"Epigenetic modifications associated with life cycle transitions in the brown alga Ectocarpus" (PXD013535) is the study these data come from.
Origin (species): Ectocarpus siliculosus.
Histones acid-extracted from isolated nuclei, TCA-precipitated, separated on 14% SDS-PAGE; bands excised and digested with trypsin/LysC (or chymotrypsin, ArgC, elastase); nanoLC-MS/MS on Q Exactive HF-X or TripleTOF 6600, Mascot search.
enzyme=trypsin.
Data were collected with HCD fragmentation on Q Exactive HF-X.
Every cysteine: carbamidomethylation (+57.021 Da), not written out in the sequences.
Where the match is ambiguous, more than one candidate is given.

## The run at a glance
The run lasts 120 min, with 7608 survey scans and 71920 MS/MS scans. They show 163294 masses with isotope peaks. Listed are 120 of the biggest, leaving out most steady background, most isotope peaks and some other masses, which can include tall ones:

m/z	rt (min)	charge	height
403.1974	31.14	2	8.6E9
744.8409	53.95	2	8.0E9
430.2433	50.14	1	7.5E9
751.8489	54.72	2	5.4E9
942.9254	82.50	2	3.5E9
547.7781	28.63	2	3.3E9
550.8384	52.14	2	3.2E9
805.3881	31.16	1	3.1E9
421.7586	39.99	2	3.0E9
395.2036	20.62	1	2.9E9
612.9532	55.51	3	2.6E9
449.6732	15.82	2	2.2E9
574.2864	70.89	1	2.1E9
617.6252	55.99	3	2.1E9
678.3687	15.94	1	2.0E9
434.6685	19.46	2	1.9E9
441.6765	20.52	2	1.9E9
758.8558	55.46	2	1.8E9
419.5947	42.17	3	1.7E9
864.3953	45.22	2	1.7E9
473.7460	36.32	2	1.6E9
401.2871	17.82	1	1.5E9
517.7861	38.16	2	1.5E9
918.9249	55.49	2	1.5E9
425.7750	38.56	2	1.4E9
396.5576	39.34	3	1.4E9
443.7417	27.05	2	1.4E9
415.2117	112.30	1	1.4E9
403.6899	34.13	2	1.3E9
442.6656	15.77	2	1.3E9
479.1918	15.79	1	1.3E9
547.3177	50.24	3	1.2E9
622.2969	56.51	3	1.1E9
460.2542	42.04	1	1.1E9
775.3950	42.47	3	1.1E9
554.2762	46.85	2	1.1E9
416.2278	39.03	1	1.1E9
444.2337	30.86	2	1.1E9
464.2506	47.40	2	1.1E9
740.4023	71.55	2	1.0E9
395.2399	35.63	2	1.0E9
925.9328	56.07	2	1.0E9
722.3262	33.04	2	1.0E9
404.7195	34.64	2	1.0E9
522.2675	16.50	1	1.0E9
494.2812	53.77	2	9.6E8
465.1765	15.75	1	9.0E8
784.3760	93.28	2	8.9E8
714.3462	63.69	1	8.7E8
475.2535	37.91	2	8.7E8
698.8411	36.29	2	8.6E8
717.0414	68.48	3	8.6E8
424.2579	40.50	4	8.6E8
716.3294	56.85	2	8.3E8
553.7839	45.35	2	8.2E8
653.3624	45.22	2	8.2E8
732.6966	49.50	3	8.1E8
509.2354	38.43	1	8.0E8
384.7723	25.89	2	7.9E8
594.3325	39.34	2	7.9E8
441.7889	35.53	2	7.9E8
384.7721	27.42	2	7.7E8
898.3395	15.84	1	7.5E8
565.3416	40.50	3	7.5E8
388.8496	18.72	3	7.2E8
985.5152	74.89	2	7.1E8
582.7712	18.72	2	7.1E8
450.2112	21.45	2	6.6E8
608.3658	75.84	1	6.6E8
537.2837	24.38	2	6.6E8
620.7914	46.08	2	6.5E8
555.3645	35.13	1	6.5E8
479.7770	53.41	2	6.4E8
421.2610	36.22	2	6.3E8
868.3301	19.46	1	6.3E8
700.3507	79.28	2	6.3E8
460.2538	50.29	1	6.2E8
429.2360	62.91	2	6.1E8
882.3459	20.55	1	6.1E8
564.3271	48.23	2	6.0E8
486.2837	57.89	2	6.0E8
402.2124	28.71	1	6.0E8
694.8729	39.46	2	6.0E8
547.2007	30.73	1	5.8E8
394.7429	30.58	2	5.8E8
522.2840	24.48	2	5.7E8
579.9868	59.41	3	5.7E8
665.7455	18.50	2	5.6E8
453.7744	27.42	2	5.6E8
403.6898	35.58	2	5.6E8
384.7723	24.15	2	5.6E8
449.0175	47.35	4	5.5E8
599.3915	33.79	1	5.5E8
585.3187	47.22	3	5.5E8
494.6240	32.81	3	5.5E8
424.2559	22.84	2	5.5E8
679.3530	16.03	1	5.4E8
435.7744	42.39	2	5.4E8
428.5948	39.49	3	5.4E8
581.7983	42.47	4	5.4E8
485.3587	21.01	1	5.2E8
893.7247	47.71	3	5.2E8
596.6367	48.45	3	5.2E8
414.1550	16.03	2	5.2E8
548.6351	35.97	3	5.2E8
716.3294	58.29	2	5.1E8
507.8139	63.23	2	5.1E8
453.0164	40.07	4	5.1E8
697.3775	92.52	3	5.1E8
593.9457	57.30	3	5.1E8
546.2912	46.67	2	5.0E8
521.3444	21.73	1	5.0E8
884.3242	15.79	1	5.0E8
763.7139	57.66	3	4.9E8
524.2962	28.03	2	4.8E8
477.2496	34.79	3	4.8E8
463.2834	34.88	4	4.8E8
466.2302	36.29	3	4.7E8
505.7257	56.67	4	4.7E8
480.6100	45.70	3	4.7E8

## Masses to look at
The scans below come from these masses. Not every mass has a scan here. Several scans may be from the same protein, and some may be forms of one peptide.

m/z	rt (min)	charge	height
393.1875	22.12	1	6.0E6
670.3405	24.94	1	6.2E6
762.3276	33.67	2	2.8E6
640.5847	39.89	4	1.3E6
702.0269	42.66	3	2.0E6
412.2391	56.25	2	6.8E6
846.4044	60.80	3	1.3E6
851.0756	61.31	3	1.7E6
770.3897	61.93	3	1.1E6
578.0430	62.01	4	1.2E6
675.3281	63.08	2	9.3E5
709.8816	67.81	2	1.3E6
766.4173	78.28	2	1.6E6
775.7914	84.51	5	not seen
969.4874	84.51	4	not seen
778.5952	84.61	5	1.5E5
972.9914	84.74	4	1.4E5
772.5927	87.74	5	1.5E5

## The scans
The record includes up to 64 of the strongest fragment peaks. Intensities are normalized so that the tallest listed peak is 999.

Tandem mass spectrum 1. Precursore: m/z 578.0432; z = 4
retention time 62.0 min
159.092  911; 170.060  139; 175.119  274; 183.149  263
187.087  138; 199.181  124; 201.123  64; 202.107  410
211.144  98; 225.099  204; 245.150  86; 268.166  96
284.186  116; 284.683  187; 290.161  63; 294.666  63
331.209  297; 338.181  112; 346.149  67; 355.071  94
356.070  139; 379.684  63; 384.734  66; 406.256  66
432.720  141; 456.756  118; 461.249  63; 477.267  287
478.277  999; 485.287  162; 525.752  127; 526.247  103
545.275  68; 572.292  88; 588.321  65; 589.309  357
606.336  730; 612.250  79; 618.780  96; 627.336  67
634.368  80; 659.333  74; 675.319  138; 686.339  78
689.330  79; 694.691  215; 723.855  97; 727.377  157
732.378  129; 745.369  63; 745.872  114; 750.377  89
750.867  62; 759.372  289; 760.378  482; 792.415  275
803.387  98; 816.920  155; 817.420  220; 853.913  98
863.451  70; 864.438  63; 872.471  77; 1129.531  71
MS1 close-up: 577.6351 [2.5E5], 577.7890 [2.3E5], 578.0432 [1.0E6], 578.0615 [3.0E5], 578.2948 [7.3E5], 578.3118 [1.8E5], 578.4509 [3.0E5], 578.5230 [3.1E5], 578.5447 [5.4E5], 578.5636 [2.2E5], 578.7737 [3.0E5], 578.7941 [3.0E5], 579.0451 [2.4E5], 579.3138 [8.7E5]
What each peak is:
175.119 y_1+
331.209 y_3+
478.277 y_4+
606.336 y_5+
792.415 y_6+
863.451 y_7+
675.319 y_11++
225.099 b_2+
338.181 b_3+
572.292 b_5+
545.275 b_9++
659.333 b_11++
723.855 b_12++
759.372 b_13++
461.249 y_4-NH3+
589.309 y_5-NH3+
750.377 b_13-H2O++
750.867 b_13-NH3++
183.149 internal-LP-CO
201.123 internal-SL
211.144 internal-LP
159.092 imm(W)
Best hit: HSLPHM[Oxidation]LKEVEEAWQFGVR (0.99)
Source protein: Delta-aminolevulinic acid dehydratase (ALAD, D8LEC7)

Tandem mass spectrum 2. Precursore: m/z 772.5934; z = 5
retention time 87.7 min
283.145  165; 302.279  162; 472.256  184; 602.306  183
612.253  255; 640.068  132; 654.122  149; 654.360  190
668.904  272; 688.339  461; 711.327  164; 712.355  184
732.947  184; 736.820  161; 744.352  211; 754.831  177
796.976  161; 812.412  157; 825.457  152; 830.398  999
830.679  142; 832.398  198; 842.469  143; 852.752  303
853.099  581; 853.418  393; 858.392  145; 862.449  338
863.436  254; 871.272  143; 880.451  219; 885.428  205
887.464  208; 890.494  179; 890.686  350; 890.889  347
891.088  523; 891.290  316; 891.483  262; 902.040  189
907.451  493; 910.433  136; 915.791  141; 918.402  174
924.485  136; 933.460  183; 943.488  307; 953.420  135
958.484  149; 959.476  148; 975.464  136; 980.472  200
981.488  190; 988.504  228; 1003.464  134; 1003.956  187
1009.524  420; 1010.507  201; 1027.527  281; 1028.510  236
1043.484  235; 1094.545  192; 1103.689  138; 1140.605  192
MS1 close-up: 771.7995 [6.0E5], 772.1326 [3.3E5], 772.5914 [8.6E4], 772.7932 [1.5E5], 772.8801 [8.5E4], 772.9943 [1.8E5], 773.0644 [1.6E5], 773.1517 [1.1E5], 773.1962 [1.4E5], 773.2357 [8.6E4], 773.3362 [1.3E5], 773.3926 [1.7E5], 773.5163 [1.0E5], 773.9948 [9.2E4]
What each peak is:
602.306 y_5+
830.398 y_7+
958.484 y_8+
910.433 y_15++
1043.484 y_17++
852.752 y_21+++
880.451 b_8+
1027.527 b_9+
1140.605 b_10+
887.464 b_15++
1010.507 b_25+++
862.449 b_8-H2O+
863.436 b_8-NH3+
1009.524 b_9-H2O+
Best hit: ENVVRPANFIYPLFIHEEDFEVEIKPMPGCLR (0.90)
Source protein: Delta-aminolevulinic acid dehydratase (ALAD, D8LEC7)

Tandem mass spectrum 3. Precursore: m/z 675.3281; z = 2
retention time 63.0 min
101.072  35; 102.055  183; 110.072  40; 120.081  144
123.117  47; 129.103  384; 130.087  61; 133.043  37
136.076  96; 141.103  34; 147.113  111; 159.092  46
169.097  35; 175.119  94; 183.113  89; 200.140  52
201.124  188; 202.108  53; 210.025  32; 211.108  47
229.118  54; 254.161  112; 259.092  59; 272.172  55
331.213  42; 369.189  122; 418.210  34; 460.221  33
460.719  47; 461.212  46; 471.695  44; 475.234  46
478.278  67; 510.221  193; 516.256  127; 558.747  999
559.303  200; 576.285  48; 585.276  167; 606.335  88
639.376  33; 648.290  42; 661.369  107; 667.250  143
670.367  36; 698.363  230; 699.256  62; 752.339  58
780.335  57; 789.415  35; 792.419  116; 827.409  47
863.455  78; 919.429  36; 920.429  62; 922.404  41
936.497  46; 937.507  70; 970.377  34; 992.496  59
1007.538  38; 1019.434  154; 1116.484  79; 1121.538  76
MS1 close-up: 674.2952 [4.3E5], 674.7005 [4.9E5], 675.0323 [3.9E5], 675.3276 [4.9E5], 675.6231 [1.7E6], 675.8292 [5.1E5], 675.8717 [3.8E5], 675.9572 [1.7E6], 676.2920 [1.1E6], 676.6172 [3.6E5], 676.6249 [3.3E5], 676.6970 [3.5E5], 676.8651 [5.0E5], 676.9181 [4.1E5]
Relative to scan 1, the neutral mass is about 959.50 Da lighter. Recurring here: scan 1's y_1+, y_3+, y_4+, y_5+, y_6+ and y_7+.
What each peak is:
175.119 y_1+
331.213 y_3+
478.278 y_4+
606.335 y_5+
792.419 y_6+
863.455 y_7+
992.496 y_8+
1121.538 y_9+
229.118 b_2+
1019.434 b_8+
211.108 b_2-H2O+
102.055 a_1+
201.124 a_2+
101.072 imm(Q)
120.081 imm(F)
159.092 imm(W)
Best hit: EVEEAWQFGVR (0.99)
Source protein: Delta-aminolevulinic acid dehydratase (ALAD, D8LEC7)

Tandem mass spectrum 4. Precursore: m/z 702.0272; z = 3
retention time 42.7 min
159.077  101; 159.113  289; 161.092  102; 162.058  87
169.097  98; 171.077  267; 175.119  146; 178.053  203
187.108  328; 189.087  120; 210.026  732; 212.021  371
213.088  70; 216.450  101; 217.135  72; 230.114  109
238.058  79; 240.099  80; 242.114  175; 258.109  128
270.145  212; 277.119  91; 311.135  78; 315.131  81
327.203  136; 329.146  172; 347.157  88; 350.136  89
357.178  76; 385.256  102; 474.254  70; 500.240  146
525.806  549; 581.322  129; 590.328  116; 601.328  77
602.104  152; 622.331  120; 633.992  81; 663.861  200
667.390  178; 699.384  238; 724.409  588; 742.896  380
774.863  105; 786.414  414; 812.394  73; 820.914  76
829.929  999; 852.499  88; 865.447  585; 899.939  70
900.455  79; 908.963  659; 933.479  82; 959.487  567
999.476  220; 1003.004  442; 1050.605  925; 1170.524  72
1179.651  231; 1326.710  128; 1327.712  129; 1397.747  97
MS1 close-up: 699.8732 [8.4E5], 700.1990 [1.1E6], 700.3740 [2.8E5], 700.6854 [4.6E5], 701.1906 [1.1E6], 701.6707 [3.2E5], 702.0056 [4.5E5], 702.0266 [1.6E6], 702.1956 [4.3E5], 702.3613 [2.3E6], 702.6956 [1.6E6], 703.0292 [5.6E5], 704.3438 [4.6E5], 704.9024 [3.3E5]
What each peak is:
175.119 y_1+
385.256 y_3+
667.390 y_6+
724.409 y_7+
852.499 y_8+
1050.605 y_10+
525.806 y_10++
1179.651 y_11+
590.328 y_11++
1326.710 y_12+
663.861 y_12++
1397.747 y_13+
699.384 y_13++
742.896 y_14++
786.414 y_15++
829.929 y_16++
865.447 y_17++
908.963 y_18++
959.487 y_19++
1003.004 y_20++
187.108 b_2+
581.322 y_11-H2O++
900.455 y_18-NH3++
169.097 b_2-H2O+
270.145 b_3-H2O+
357.178 b_4-H2O+
899.939 b_19-H2O++
159.113 a_2+
159.077 internal-SA
161.092 internal-ST-CO
171.077 internal-ST-H2O
189.087 internal-ST
277.119 internal-FE
327.203 internal-PTK
347.157 internal-STSA
1327.712 y_12+ M+1
Best hit: VSTSASSSAFEPTKGPNAPLR (0.99)
Source protein: Delta-aminolevulinic acid dehydratase (ALAD, D8LEC7)

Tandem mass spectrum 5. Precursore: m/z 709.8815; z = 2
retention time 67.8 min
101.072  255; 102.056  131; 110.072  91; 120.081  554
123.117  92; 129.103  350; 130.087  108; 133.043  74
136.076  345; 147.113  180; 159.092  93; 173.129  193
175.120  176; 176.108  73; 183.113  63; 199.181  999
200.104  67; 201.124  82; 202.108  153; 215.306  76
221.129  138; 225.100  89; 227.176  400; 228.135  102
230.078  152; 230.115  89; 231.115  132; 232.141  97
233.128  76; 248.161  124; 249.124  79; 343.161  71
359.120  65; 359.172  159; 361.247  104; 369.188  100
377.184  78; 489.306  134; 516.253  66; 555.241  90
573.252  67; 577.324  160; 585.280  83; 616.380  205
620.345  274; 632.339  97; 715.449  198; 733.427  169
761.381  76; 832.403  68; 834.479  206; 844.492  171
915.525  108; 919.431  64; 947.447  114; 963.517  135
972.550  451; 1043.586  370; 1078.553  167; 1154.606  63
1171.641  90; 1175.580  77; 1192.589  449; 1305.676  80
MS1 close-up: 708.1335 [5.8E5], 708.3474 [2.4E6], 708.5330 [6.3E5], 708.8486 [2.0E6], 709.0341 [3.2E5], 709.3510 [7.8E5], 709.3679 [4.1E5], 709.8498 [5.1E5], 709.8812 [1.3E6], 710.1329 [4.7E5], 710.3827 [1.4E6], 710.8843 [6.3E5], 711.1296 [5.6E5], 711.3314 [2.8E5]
What each peak is:
147.113 y_1+
248.161 y_2+
361.247 y_3+
489.306 y_4+
620.345 y_5+
733.427 y_6+
834.479 y_7+
963.517 y_8+
1078.553 y_9+
1192.589 y_10+
1305.676 y_11+
227.176 b_2+
129.103 y_1-H2O+
130.087 y_1-NH3+
199.181 a_2+
343.161 internal-LND
359.120 internal-NDE
101.072 imm(Q)
102.056 imm(E)
Best hit: ILNDETIMQLTK (0.99)
Source protein: Delta-aminolevulinic acid dehydratase (ALAD, D8LEC7)

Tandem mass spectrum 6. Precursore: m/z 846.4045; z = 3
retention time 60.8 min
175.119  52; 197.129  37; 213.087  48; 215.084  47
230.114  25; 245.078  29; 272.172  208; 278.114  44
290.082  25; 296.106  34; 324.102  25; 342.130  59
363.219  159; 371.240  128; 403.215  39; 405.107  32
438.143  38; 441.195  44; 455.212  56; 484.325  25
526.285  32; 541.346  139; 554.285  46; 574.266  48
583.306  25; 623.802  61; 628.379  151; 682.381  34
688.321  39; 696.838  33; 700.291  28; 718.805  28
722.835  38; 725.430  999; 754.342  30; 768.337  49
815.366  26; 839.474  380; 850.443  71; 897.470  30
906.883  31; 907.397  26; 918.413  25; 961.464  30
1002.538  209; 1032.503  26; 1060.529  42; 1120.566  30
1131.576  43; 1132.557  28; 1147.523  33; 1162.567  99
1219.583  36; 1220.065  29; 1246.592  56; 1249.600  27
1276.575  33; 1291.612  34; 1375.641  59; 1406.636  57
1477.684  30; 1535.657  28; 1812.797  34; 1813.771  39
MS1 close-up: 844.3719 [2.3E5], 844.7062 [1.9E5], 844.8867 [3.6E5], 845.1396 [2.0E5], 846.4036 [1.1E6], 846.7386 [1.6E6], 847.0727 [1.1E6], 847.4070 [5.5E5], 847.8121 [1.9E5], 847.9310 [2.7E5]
What each peak is:
175.119 y_1+
272.172 y_2+
371.240 y_3+
484.325 y_4+
541.346 y_5+
628.379 y_6+
725.430 y_7+
363.219 y_7++
839.474 y_8+
1002.538 y_9+
1162.567 y_10+
1291.612 y_11+
1406.636 y_12+
1477.684 y_13+
1219.583 y_21++
197.129 b_2+
441.195 b_4+
554.285 b_5+
682.381 b_6+
897.470 b_8+
1060.529 b_9+
1131.576 b_10+
1246.592 b_11+
623.802 b_11++
1375.641 b_12+
688.321 b_12++
1535.657 b_13+
768.337 b_13++
906.883 b_15++
526.285 a_5+
213.087 internal-PD
245.078 internal-DE
278.114 internal-NY
290.082 internal-EC
296.106 internal-CY-CO
324.102 internal-CY
342.130 internal-PDE
405.107 internal-DEC
438.143 internal-CYN
455.212 internal-PDEL
583.306 internal-PDELK
Best hit: VPDELKTNYADECYNPSGIVPR (0.99)
Source protein: Delta-aminolevulinic acid dehydratase (ALAD, D8LEC7)

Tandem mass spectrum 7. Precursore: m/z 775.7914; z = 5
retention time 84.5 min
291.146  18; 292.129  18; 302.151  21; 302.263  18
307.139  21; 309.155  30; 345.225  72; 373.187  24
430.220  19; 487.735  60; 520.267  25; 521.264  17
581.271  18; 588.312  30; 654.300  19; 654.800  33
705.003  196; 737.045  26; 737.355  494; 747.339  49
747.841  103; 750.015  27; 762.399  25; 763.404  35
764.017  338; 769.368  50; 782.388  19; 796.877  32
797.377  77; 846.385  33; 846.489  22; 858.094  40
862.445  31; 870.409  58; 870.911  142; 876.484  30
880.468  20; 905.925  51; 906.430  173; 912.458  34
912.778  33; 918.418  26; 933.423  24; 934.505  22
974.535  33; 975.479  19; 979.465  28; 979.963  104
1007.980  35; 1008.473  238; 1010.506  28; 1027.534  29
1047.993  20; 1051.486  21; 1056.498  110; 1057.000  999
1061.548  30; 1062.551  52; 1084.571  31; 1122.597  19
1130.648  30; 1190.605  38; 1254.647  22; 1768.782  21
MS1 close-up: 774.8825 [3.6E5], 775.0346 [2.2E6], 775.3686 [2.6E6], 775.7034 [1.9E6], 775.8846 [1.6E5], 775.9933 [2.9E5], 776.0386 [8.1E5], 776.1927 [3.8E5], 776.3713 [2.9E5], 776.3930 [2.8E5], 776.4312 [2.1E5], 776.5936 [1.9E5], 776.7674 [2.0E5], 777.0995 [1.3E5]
Compared with scan 2, this peptide measures about 15.99 Da heavier. Shared peaks include that scan's b_8+, b_9+ and b_25+++. Shifted by that mass, divided by the ion's charge: scan 2's y_7+ to 846.385, y_17++ to 1051.486, y_21+++ to 858.094.
What each peak is:
846.385 y_7+
1051.486 y_17++
858.094 y_21+++
912.458 y_22+++
880.468 b_8+
1027.534 b_9+
1010.506 b_25+++
862.445 b_8-H2O+
1122.597 b_10-H2O+
Best hit: ENVVRPANFIYPLFIHEEDFEVEIKPM[Oxidation]PGCLR (0.60)
Source protein: Delta-aminolevulinic acid dehydratase (ALAD, D8LEC7), if the peptide is right

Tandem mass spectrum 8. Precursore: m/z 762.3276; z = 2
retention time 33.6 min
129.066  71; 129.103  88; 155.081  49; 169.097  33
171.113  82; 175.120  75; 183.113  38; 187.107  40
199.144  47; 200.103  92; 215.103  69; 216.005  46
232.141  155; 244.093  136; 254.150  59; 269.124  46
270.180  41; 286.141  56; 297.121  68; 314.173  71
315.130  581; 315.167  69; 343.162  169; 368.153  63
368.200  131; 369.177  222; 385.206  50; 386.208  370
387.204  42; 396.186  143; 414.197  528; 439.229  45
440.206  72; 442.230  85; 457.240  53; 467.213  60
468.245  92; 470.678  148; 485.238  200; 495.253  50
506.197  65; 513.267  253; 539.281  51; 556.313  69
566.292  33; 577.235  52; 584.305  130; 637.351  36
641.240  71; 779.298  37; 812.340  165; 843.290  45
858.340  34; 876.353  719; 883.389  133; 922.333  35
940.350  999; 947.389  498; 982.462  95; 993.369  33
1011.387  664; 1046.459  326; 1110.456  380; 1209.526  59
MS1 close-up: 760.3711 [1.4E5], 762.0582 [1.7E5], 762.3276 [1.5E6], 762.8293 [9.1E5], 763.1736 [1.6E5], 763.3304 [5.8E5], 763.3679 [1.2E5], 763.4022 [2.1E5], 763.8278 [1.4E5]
What each peak is:
175.120 y_1+
232.141 y_2+
641.240 y_5+
843.290 y_7+
940.350 y_8+
470.678 y_8++
1011.387 y_9+
506.197 y_9++
1110.456 y_10+
1209.526 y_11+
129.066 b_2+
200.103 b_3+
315.130 b_4+
414.197 b_5+
513.267 b_6+
584.305 b_7+
779.298 y_7-CH4SO+
876.353 y_8-CH4SO+
922.333 y_8-H2O+
947.389 y_9-CH4SO+
993.369 y_9-H2O+
1046.459 y_10-CH4SO+
297.121 b_4-H2O+
396.186 b_5-H2O+
495.253 b_6-H2O+
566.292 b_7-H2O+
556.313 a_7+
169.097 internal-AP
171.113 internal-VA
187.107 internal-DV-CO
199.144 internal-VV
215.103 internal-DV
244.093 internal-GAD
270.180 internal-VVA
286.141 internal-ADV
314.173 internal-DVV
343.162 internal-GADV
385.206 internal-ADVV
Best hit: AGADVVAPSDM[Oxidation]M[Oxidation]DGR (0.99)
Source protein: Delta-aminolevulinic acid dehydratase (ALAD, D8LEC7)

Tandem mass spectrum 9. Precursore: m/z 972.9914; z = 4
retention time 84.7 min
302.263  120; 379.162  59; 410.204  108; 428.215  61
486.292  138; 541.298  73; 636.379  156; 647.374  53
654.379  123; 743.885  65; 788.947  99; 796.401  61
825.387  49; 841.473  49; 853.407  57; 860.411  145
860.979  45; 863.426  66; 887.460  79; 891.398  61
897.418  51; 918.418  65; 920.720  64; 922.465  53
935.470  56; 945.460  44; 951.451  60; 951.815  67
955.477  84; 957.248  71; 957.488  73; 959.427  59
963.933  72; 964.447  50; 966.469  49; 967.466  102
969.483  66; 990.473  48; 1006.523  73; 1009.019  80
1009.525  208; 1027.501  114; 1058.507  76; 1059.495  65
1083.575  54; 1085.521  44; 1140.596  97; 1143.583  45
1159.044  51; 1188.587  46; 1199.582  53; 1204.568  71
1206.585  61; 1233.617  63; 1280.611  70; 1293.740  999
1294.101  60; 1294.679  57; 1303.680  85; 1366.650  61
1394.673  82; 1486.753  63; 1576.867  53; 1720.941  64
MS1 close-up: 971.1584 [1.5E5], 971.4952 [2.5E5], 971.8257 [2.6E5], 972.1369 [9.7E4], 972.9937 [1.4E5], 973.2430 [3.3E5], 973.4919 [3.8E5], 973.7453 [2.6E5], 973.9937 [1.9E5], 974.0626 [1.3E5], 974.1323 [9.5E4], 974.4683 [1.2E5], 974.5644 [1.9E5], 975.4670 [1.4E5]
Relative to scan 2, the neutral mass is about 30.01 Da heavier. The peaks in common include scan 2's b_10+. Shifted by that mass, divided by the ion's charge: that scan's y_7+ to 860.411, y_17++ to 1058.507.
What each peak is:
860.411 y_7+
1058.507 y_17++
1188.587 y_19++
1140.596 b_10+
1303.680 b_11+
1280.611 b_21++
1394.673 b_23++
1366.650 y_22-NH3++
863.426 b_8-NH3+
1009.525 b_9-H2O+
Best hit: ENVVRPANFIYPLFIHEEDFEVEIKPM[Oxidation]PGCLR[Methyl] (0.55)
Source protein: Delta-aminolevulinic acid dehydratase (ALAD, D8LEC7), if the peptide is right

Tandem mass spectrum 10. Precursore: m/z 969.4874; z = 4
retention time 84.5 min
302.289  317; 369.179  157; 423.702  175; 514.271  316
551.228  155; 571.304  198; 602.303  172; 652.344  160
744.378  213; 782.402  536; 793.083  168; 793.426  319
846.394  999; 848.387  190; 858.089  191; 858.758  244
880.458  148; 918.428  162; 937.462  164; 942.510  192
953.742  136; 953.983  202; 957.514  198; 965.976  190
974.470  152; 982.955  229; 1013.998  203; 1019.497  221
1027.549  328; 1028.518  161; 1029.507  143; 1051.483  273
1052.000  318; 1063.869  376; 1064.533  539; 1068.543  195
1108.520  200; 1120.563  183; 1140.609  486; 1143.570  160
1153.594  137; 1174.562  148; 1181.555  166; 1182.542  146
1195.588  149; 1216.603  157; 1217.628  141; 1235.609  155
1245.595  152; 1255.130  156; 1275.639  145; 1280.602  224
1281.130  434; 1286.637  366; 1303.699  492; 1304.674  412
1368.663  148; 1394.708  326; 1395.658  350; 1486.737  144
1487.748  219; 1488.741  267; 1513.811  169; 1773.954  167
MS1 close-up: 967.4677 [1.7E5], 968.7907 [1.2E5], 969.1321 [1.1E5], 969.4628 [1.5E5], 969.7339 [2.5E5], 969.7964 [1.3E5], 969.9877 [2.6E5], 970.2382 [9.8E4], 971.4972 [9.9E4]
Compared with scan 2, the neutral mass is about 15.99 Da heavier. The peaks in common include scan 2's b_8+, b_9+, b_10+ and y_5+. Moved by the same mass, divided by the ion's charge: that scan's y_7+ to 846.394, y_15++ to 918.428, y_17++ to 1051.483, y_21+++ to 858.089.
What each peak is:
602.303 y_5+
846.394 y_7+
423.702 y_7++
1216.603 y_10+
918.428 y_15++
982.955 y_16++
1051.483 y_17++
1181.555 y_19++
1286.637 y_21++
858.089 y_21+++
880.458 b_8+
1027.549 b_9+
514.271 b_9++
1140.609 b_10+
1303.699 b_11+
652.344 b_11++
1513.811 b_13+
1773.954 b_15+
1394.708 b_23++
Best hit: ENVVRPANFIYPLFIHEEDFEVEIKPM[Oxidation]PGCLR (0.90)
Source protein: Delta-aminolevulinic acid dehydratase (ALAD, D8LEC7)

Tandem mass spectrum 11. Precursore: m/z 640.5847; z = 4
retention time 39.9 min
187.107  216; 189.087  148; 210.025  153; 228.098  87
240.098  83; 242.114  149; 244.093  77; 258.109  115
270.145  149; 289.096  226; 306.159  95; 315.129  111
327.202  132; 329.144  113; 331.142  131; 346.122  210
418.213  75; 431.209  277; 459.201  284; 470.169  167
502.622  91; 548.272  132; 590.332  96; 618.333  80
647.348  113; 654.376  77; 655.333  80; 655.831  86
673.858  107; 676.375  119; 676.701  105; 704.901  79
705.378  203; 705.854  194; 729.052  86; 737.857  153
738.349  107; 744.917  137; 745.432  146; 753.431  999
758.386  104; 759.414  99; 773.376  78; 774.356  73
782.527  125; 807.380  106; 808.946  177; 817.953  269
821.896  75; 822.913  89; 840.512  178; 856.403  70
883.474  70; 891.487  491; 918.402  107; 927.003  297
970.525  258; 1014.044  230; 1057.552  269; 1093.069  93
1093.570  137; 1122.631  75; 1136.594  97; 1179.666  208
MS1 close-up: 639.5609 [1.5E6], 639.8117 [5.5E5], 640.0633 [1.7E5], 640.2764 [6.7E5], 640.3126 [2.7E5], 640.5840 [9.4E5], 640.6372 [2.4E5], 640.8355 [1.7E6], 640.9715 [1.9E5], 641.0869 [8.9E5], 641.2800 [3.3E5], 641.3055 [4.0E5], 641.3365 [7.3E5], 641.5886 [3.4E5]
Against scan 4, the neutral mass is about 455.25 Da heavier. Shared peaks include scan 4's b_2+. Shifted by that mass, divided by the ion's charge: that scan's y_3+ to 840.512 (y_7+ here), y_6+ to 1122.631 (y_10+ here), y_7+ to 1179.666 (y_11+ here), y_10++ to 753.431 (y_14++ here), y_11++ to 817.953 (y_15++ here).
What each peak is:
840.512 y_7+
1122.631 y_10+
1179.666 y_11+
590.332 y_11++
654.376 y_12++
704.901 y_13++
753.431 y_14++
502.622 y_14+++
817.953 y_15++
891.487 y_16++
927.003 y_17++
618.333 y_17+++
970.525 y_18++
647.348 y_18+++
1014.044 y_19++
1057.552 y_20++
705.378 y_20+++
1136.594 y_22++
187.107 b_2+
1093.069 b_22++
729.052 b_22+++
744.917 y_14-NH3++
808.946 y_15-H2O++
270.145 b_3-H2O+
189.087 internal-ST
327.202 internal-PTK
1093.570 b_22++ M+1
Best hit: VSTSASSSAFEPTKGPNAPLRVNNK (0.99)
Source protein: Delta-aminolevulinic acid dehydratase (ALAD, D8LEC7)

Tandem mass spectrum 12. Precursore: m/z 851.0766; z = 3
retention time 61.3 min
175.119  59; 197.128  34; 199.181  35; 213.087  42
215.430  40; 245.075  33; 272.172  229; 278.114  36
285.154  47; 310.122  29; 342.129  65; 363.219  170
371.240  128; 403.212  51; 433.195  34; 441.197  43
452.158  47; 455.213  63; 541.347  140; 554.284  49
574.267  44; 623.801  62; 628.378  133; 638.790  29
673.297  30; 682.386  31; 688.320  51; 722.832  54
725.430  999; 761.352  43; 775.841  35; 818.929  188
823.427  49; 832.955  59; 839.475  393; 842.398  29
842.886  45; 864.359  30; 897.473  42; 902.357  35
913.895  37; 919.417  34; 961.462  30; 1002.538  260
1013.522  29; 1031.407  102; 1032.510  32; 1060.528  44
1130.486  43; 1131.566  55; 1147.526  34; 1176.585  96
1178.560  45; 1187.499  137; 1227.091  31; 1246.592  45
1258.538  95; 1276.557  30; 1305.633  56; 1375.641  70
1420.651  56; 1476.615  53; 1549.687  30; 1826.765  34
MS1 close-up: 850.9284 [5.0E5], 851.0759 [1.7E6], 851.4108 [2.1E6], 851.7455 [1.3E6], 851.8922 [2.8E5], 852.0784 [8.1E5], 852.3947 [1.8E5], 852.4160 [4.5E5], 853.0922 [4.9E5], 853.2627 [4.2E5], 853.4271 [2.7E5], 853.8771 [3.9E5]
Compared with scan 6, this peptide measures about 14.02 Da heavier. Recurring here: that scan's y_2+, y_3+, y_5+, y_6+, y_7+, y_7++, y_8+ and y_9+. Shifted by that mass, divided by the ion's charge: that scan's b_13+ to 1549.687, b_15++ to 913.895, y_11+ to 1305.633, y_12+ to 1420.651.
What each peak is:
175.119 y_1+
272.172 y_2+
371.240 y_3+
541.347 y_5+
628.378 y_6+
725.430 y_7+
363.219 y_7++
839.475 y_8+
1002.538 y_9+
1305.633 y_11+
1420.651 y_12+
197.128 b_2+
441.197 b_4+
554.284 b_5+
682.386 b_6+
897.473 b_8+
1060.528 b_9+
1131.566 b_10+
1246.592 b_11+
623.801 b_11++
1549.687 b_13+
913.895 b_15++
213.087 internal-PD
245.075 internal-DE
278.114 internal-NY
342.129 internal-PDE
455.213 internal-PDEL
Best hit: VPDELKTNYADE[Methyl]CYNPSGIVPR (0.99)
Source protein: Delta-aminolevulinic acid dehydratase (ALAD, D8LEC7)

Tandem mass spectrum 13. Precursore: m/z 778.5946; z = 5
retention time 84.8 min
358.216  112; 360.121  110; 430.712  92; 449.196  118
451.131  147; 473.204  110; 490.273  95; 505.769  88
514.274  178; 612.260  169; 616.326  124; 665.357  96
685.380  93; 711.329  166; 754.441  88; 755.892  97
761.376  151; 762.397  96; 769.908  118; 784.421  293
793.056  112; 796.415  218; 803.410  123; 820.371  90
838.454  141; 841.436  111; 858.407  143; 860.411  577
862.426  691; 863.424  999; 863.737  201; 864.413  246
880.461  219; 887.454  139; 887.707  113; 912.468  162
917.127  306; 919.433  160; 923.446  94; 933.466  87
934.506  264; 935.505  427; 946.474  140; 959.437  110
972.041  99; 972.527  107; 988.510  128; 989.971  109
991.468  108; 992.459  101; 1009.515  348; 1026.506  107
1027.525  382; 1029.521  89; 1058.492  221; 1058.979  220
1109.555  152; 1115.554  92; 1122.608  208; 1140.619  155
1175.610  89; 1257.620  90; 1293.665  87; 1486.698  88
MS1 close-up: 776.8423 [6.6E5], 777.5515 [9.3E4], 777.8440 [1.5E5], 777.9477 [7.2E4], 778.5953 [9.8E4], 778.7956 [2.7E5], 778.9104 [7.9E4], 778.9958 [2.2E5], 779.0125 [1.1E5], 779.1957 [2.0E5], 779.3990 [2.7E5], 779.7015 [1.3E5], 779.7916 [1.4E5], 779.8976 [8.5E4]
Against scan 10, this peptide measures about 14.02 Da heavier. The peaks in common include scan 10's b_8+, b_9++ and b_10+. Shifted by that mass, divided by the ion's charge: scan 10's y_5+ to 616.326, y_7+ to 860.411, y_7++ to 430.712, y_16++ to 989.971, y_17++ to 1058.492.
What each peak is:
616.326 y_5+
860.411 y_7+
430.712 y_7++
988.510 y_8+
665.357 y_11++
803.410 y_13++
989.971 y_16++
1058.492 y_17++
1293.665 y_21++
917.127 y_22+++
880.461 b_8+
1027.525 b_9+
514.274 b_9++
1140.619 b_10+
796.415 y_7-CH4SO+
1026.506 y_17-CH4SO++
863.424 b_8-NH3+
1009.515 b_9-H2O+
1122.608 b_10-H2O+
358.216 internal-PLF
Best hit: ENVVRPANFIYPLFIHEEDFEVEIKPM[Oxidation]PGCLR[Methyl] (0.90)
Source protein: Delta-aminolevulinic acid dehydratase (ALAD, D8LEC7)

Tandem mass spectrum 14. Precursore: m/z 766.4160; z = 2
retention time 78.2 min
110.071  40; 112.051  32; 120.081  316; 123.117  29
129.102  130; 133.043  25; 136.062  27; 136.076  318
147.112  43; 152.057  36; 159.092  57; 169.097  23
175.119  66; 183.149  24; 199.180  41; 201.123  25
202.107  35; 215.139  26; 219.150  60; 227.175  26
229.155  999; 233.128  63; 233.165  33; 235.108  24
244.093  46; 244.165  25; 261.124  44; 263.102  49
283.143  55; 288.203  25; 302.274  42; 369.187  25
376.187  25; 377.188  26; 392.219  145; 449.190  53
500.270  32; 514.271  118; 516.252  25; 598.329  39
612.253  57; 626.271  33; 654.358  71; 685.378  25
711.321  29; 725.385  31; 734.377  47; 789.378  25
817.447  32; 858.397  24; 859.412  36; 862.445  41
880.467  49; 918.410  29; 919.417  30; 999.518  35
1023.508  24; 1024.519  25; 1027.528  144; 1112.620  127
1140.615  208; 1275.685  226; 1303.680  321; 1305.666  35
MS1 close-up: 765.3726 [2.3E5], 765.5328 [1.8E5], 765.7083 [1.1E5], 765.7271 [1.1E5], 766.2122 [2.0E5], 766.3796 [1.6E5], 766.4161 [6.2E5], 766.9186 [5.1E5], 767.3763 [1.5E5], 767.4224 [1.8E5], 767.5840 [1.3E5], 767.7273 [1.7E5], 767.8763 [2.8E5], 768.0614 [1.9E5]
Relative to scan 2, the neutral mass is about 2327.11 Da lighter. Recurring here: that scan's b_8+, b_9+ and b_10+.
What each peak is:
229.155 y_2+
392.219 y_3+
244.093 b_2+
598.329 b_5+
880.467 b_8+
1027.528 b_9+
514.271 b_9++
1140.615 b_10+
1303.680 b_11+
1112.620 a_10+
1275.685 a_11+
169.097 internal-PA
233.128 internal-YP-CO
261.124 internal-YP
120.081 imm(F)
136.076 imm(Y)
Best hit: ENVVRPANFIYPL (0.99)
Source protein: Delta-aminolevulinic acid dehydratase (ALAD, D8LEC7)

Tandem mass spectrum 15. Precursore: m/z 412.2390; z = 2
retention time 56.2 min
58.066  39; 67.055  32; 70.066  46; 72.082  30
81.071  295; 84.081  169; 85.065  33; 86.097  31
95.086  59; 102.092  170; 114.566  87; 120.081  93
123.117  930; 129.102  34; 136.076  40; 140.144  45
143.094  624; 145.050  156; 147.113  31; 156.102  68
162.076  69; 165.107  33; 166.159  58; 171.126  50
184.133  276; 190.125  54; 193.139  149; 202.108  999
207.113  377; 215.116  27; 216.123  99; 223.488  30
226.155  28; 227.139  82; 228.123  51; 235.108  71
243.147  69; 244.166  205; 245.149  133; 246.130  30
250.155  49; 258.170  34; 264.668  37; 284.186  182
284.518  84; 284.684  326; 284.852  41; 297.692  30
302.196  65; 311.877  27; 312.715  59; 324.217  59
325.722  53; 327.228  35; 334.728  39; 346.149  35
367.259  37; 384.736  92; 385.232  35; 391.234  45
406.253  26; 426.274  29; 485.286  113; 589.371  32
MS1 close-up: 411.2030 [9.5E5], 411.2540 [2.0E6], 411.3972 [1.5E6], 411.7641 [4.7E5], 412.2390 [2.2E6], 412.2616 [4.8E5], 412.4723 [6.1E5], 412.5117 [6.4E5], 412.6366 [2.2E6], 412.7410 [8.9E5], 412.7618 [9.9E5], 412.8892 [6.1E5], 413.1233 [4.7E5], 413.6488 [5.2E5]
What each peak is:
147.113 y_1+
244.166 y_2+
391.234 y_3+
589.371 y_5+
235.108 b_2+
129.102 y_1-H2O+
226.155 y_2-H2O+
227.139 y_2-NH3+
207.113 a_2+
70.066 imm(P)
72.082 imm(V)
84.081 imm(K-NH3)
120.081 imm(F)
Best hit: SFVVFPK (0.90)
Source protein: Delta-aminolevulinic acid dehydratase (ALAD, D8LEC7)

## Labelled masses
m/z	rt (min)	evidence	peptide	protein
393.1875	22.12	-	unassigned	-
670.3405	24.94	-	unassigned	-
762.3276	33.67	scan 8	AGADVVAPSDM[Oxidation]M[Oxidation]DGR	ALAD
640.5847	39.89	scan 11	VSTSASSSAFEPTKGPNAPLRVNNK	ALAD
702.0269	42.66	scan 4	VSTSASSSAFEPTKGPNAPLR	ALAD
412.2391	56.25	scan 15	SFVVFPK	ALAD
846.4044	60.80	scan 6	VPDELKTNYADECYNPSGIVPR	ALAD
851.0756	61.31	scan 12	VPDELKTNYADE[Methyl]CYNPSGIVPR	ALAD
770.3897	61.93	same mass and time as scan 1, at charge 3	HSLPHM[Oxidation]LKEVEEAWQFGVR	ALAD
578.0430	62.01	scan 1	HSLPHM[Oxidation]LKEVEEAWQFGVR	ALAD
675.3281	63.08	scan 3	EVEEAWQFGVR	ALAD
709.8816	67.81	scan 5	ILNDETIMQLTK	ALAD
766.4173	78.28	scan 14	ENVVRPANFIYPL	ALAD
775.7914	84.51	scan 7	ENVVRPANFIYPLFIHEEDFEVEIKPM[Oxidation]PGCLR (uncertain)	ALAD, if the peptide is right
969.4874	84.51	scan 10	ENVVRPANFIYPLFIHEEDFEVEIKPM[Oxidation]PGCLR	ALAD
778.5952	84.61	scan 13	ENVVRPANFIYPLFIHEEDFEVEIKPM[Oxidation]PGCLR[Methyl]	ALAD
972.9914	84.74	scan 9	ENVVRPANFIYPLFIHEEDFEVEIKPM[Oxidation]PGCLR[Methyl] (uncertain)	ALAD, if the peptide is right
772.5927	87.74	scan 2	ENVVRPANFIYPLFIHEEDFEVEIKPMPGCLR	ALAD

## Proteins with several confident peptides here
- Scans 1, 2, 3, 4, 5, 6, 8, 10, 11, 12, 13, 14 and 15: 10 peptides of Delta-aminolevulinic acid dehydratase (ALAD, D8LEC7). These scans cover residues 56-80, 106-185, 222-233 and 241-255 of its 412 residues. Scans 7 and 9 may belong here too.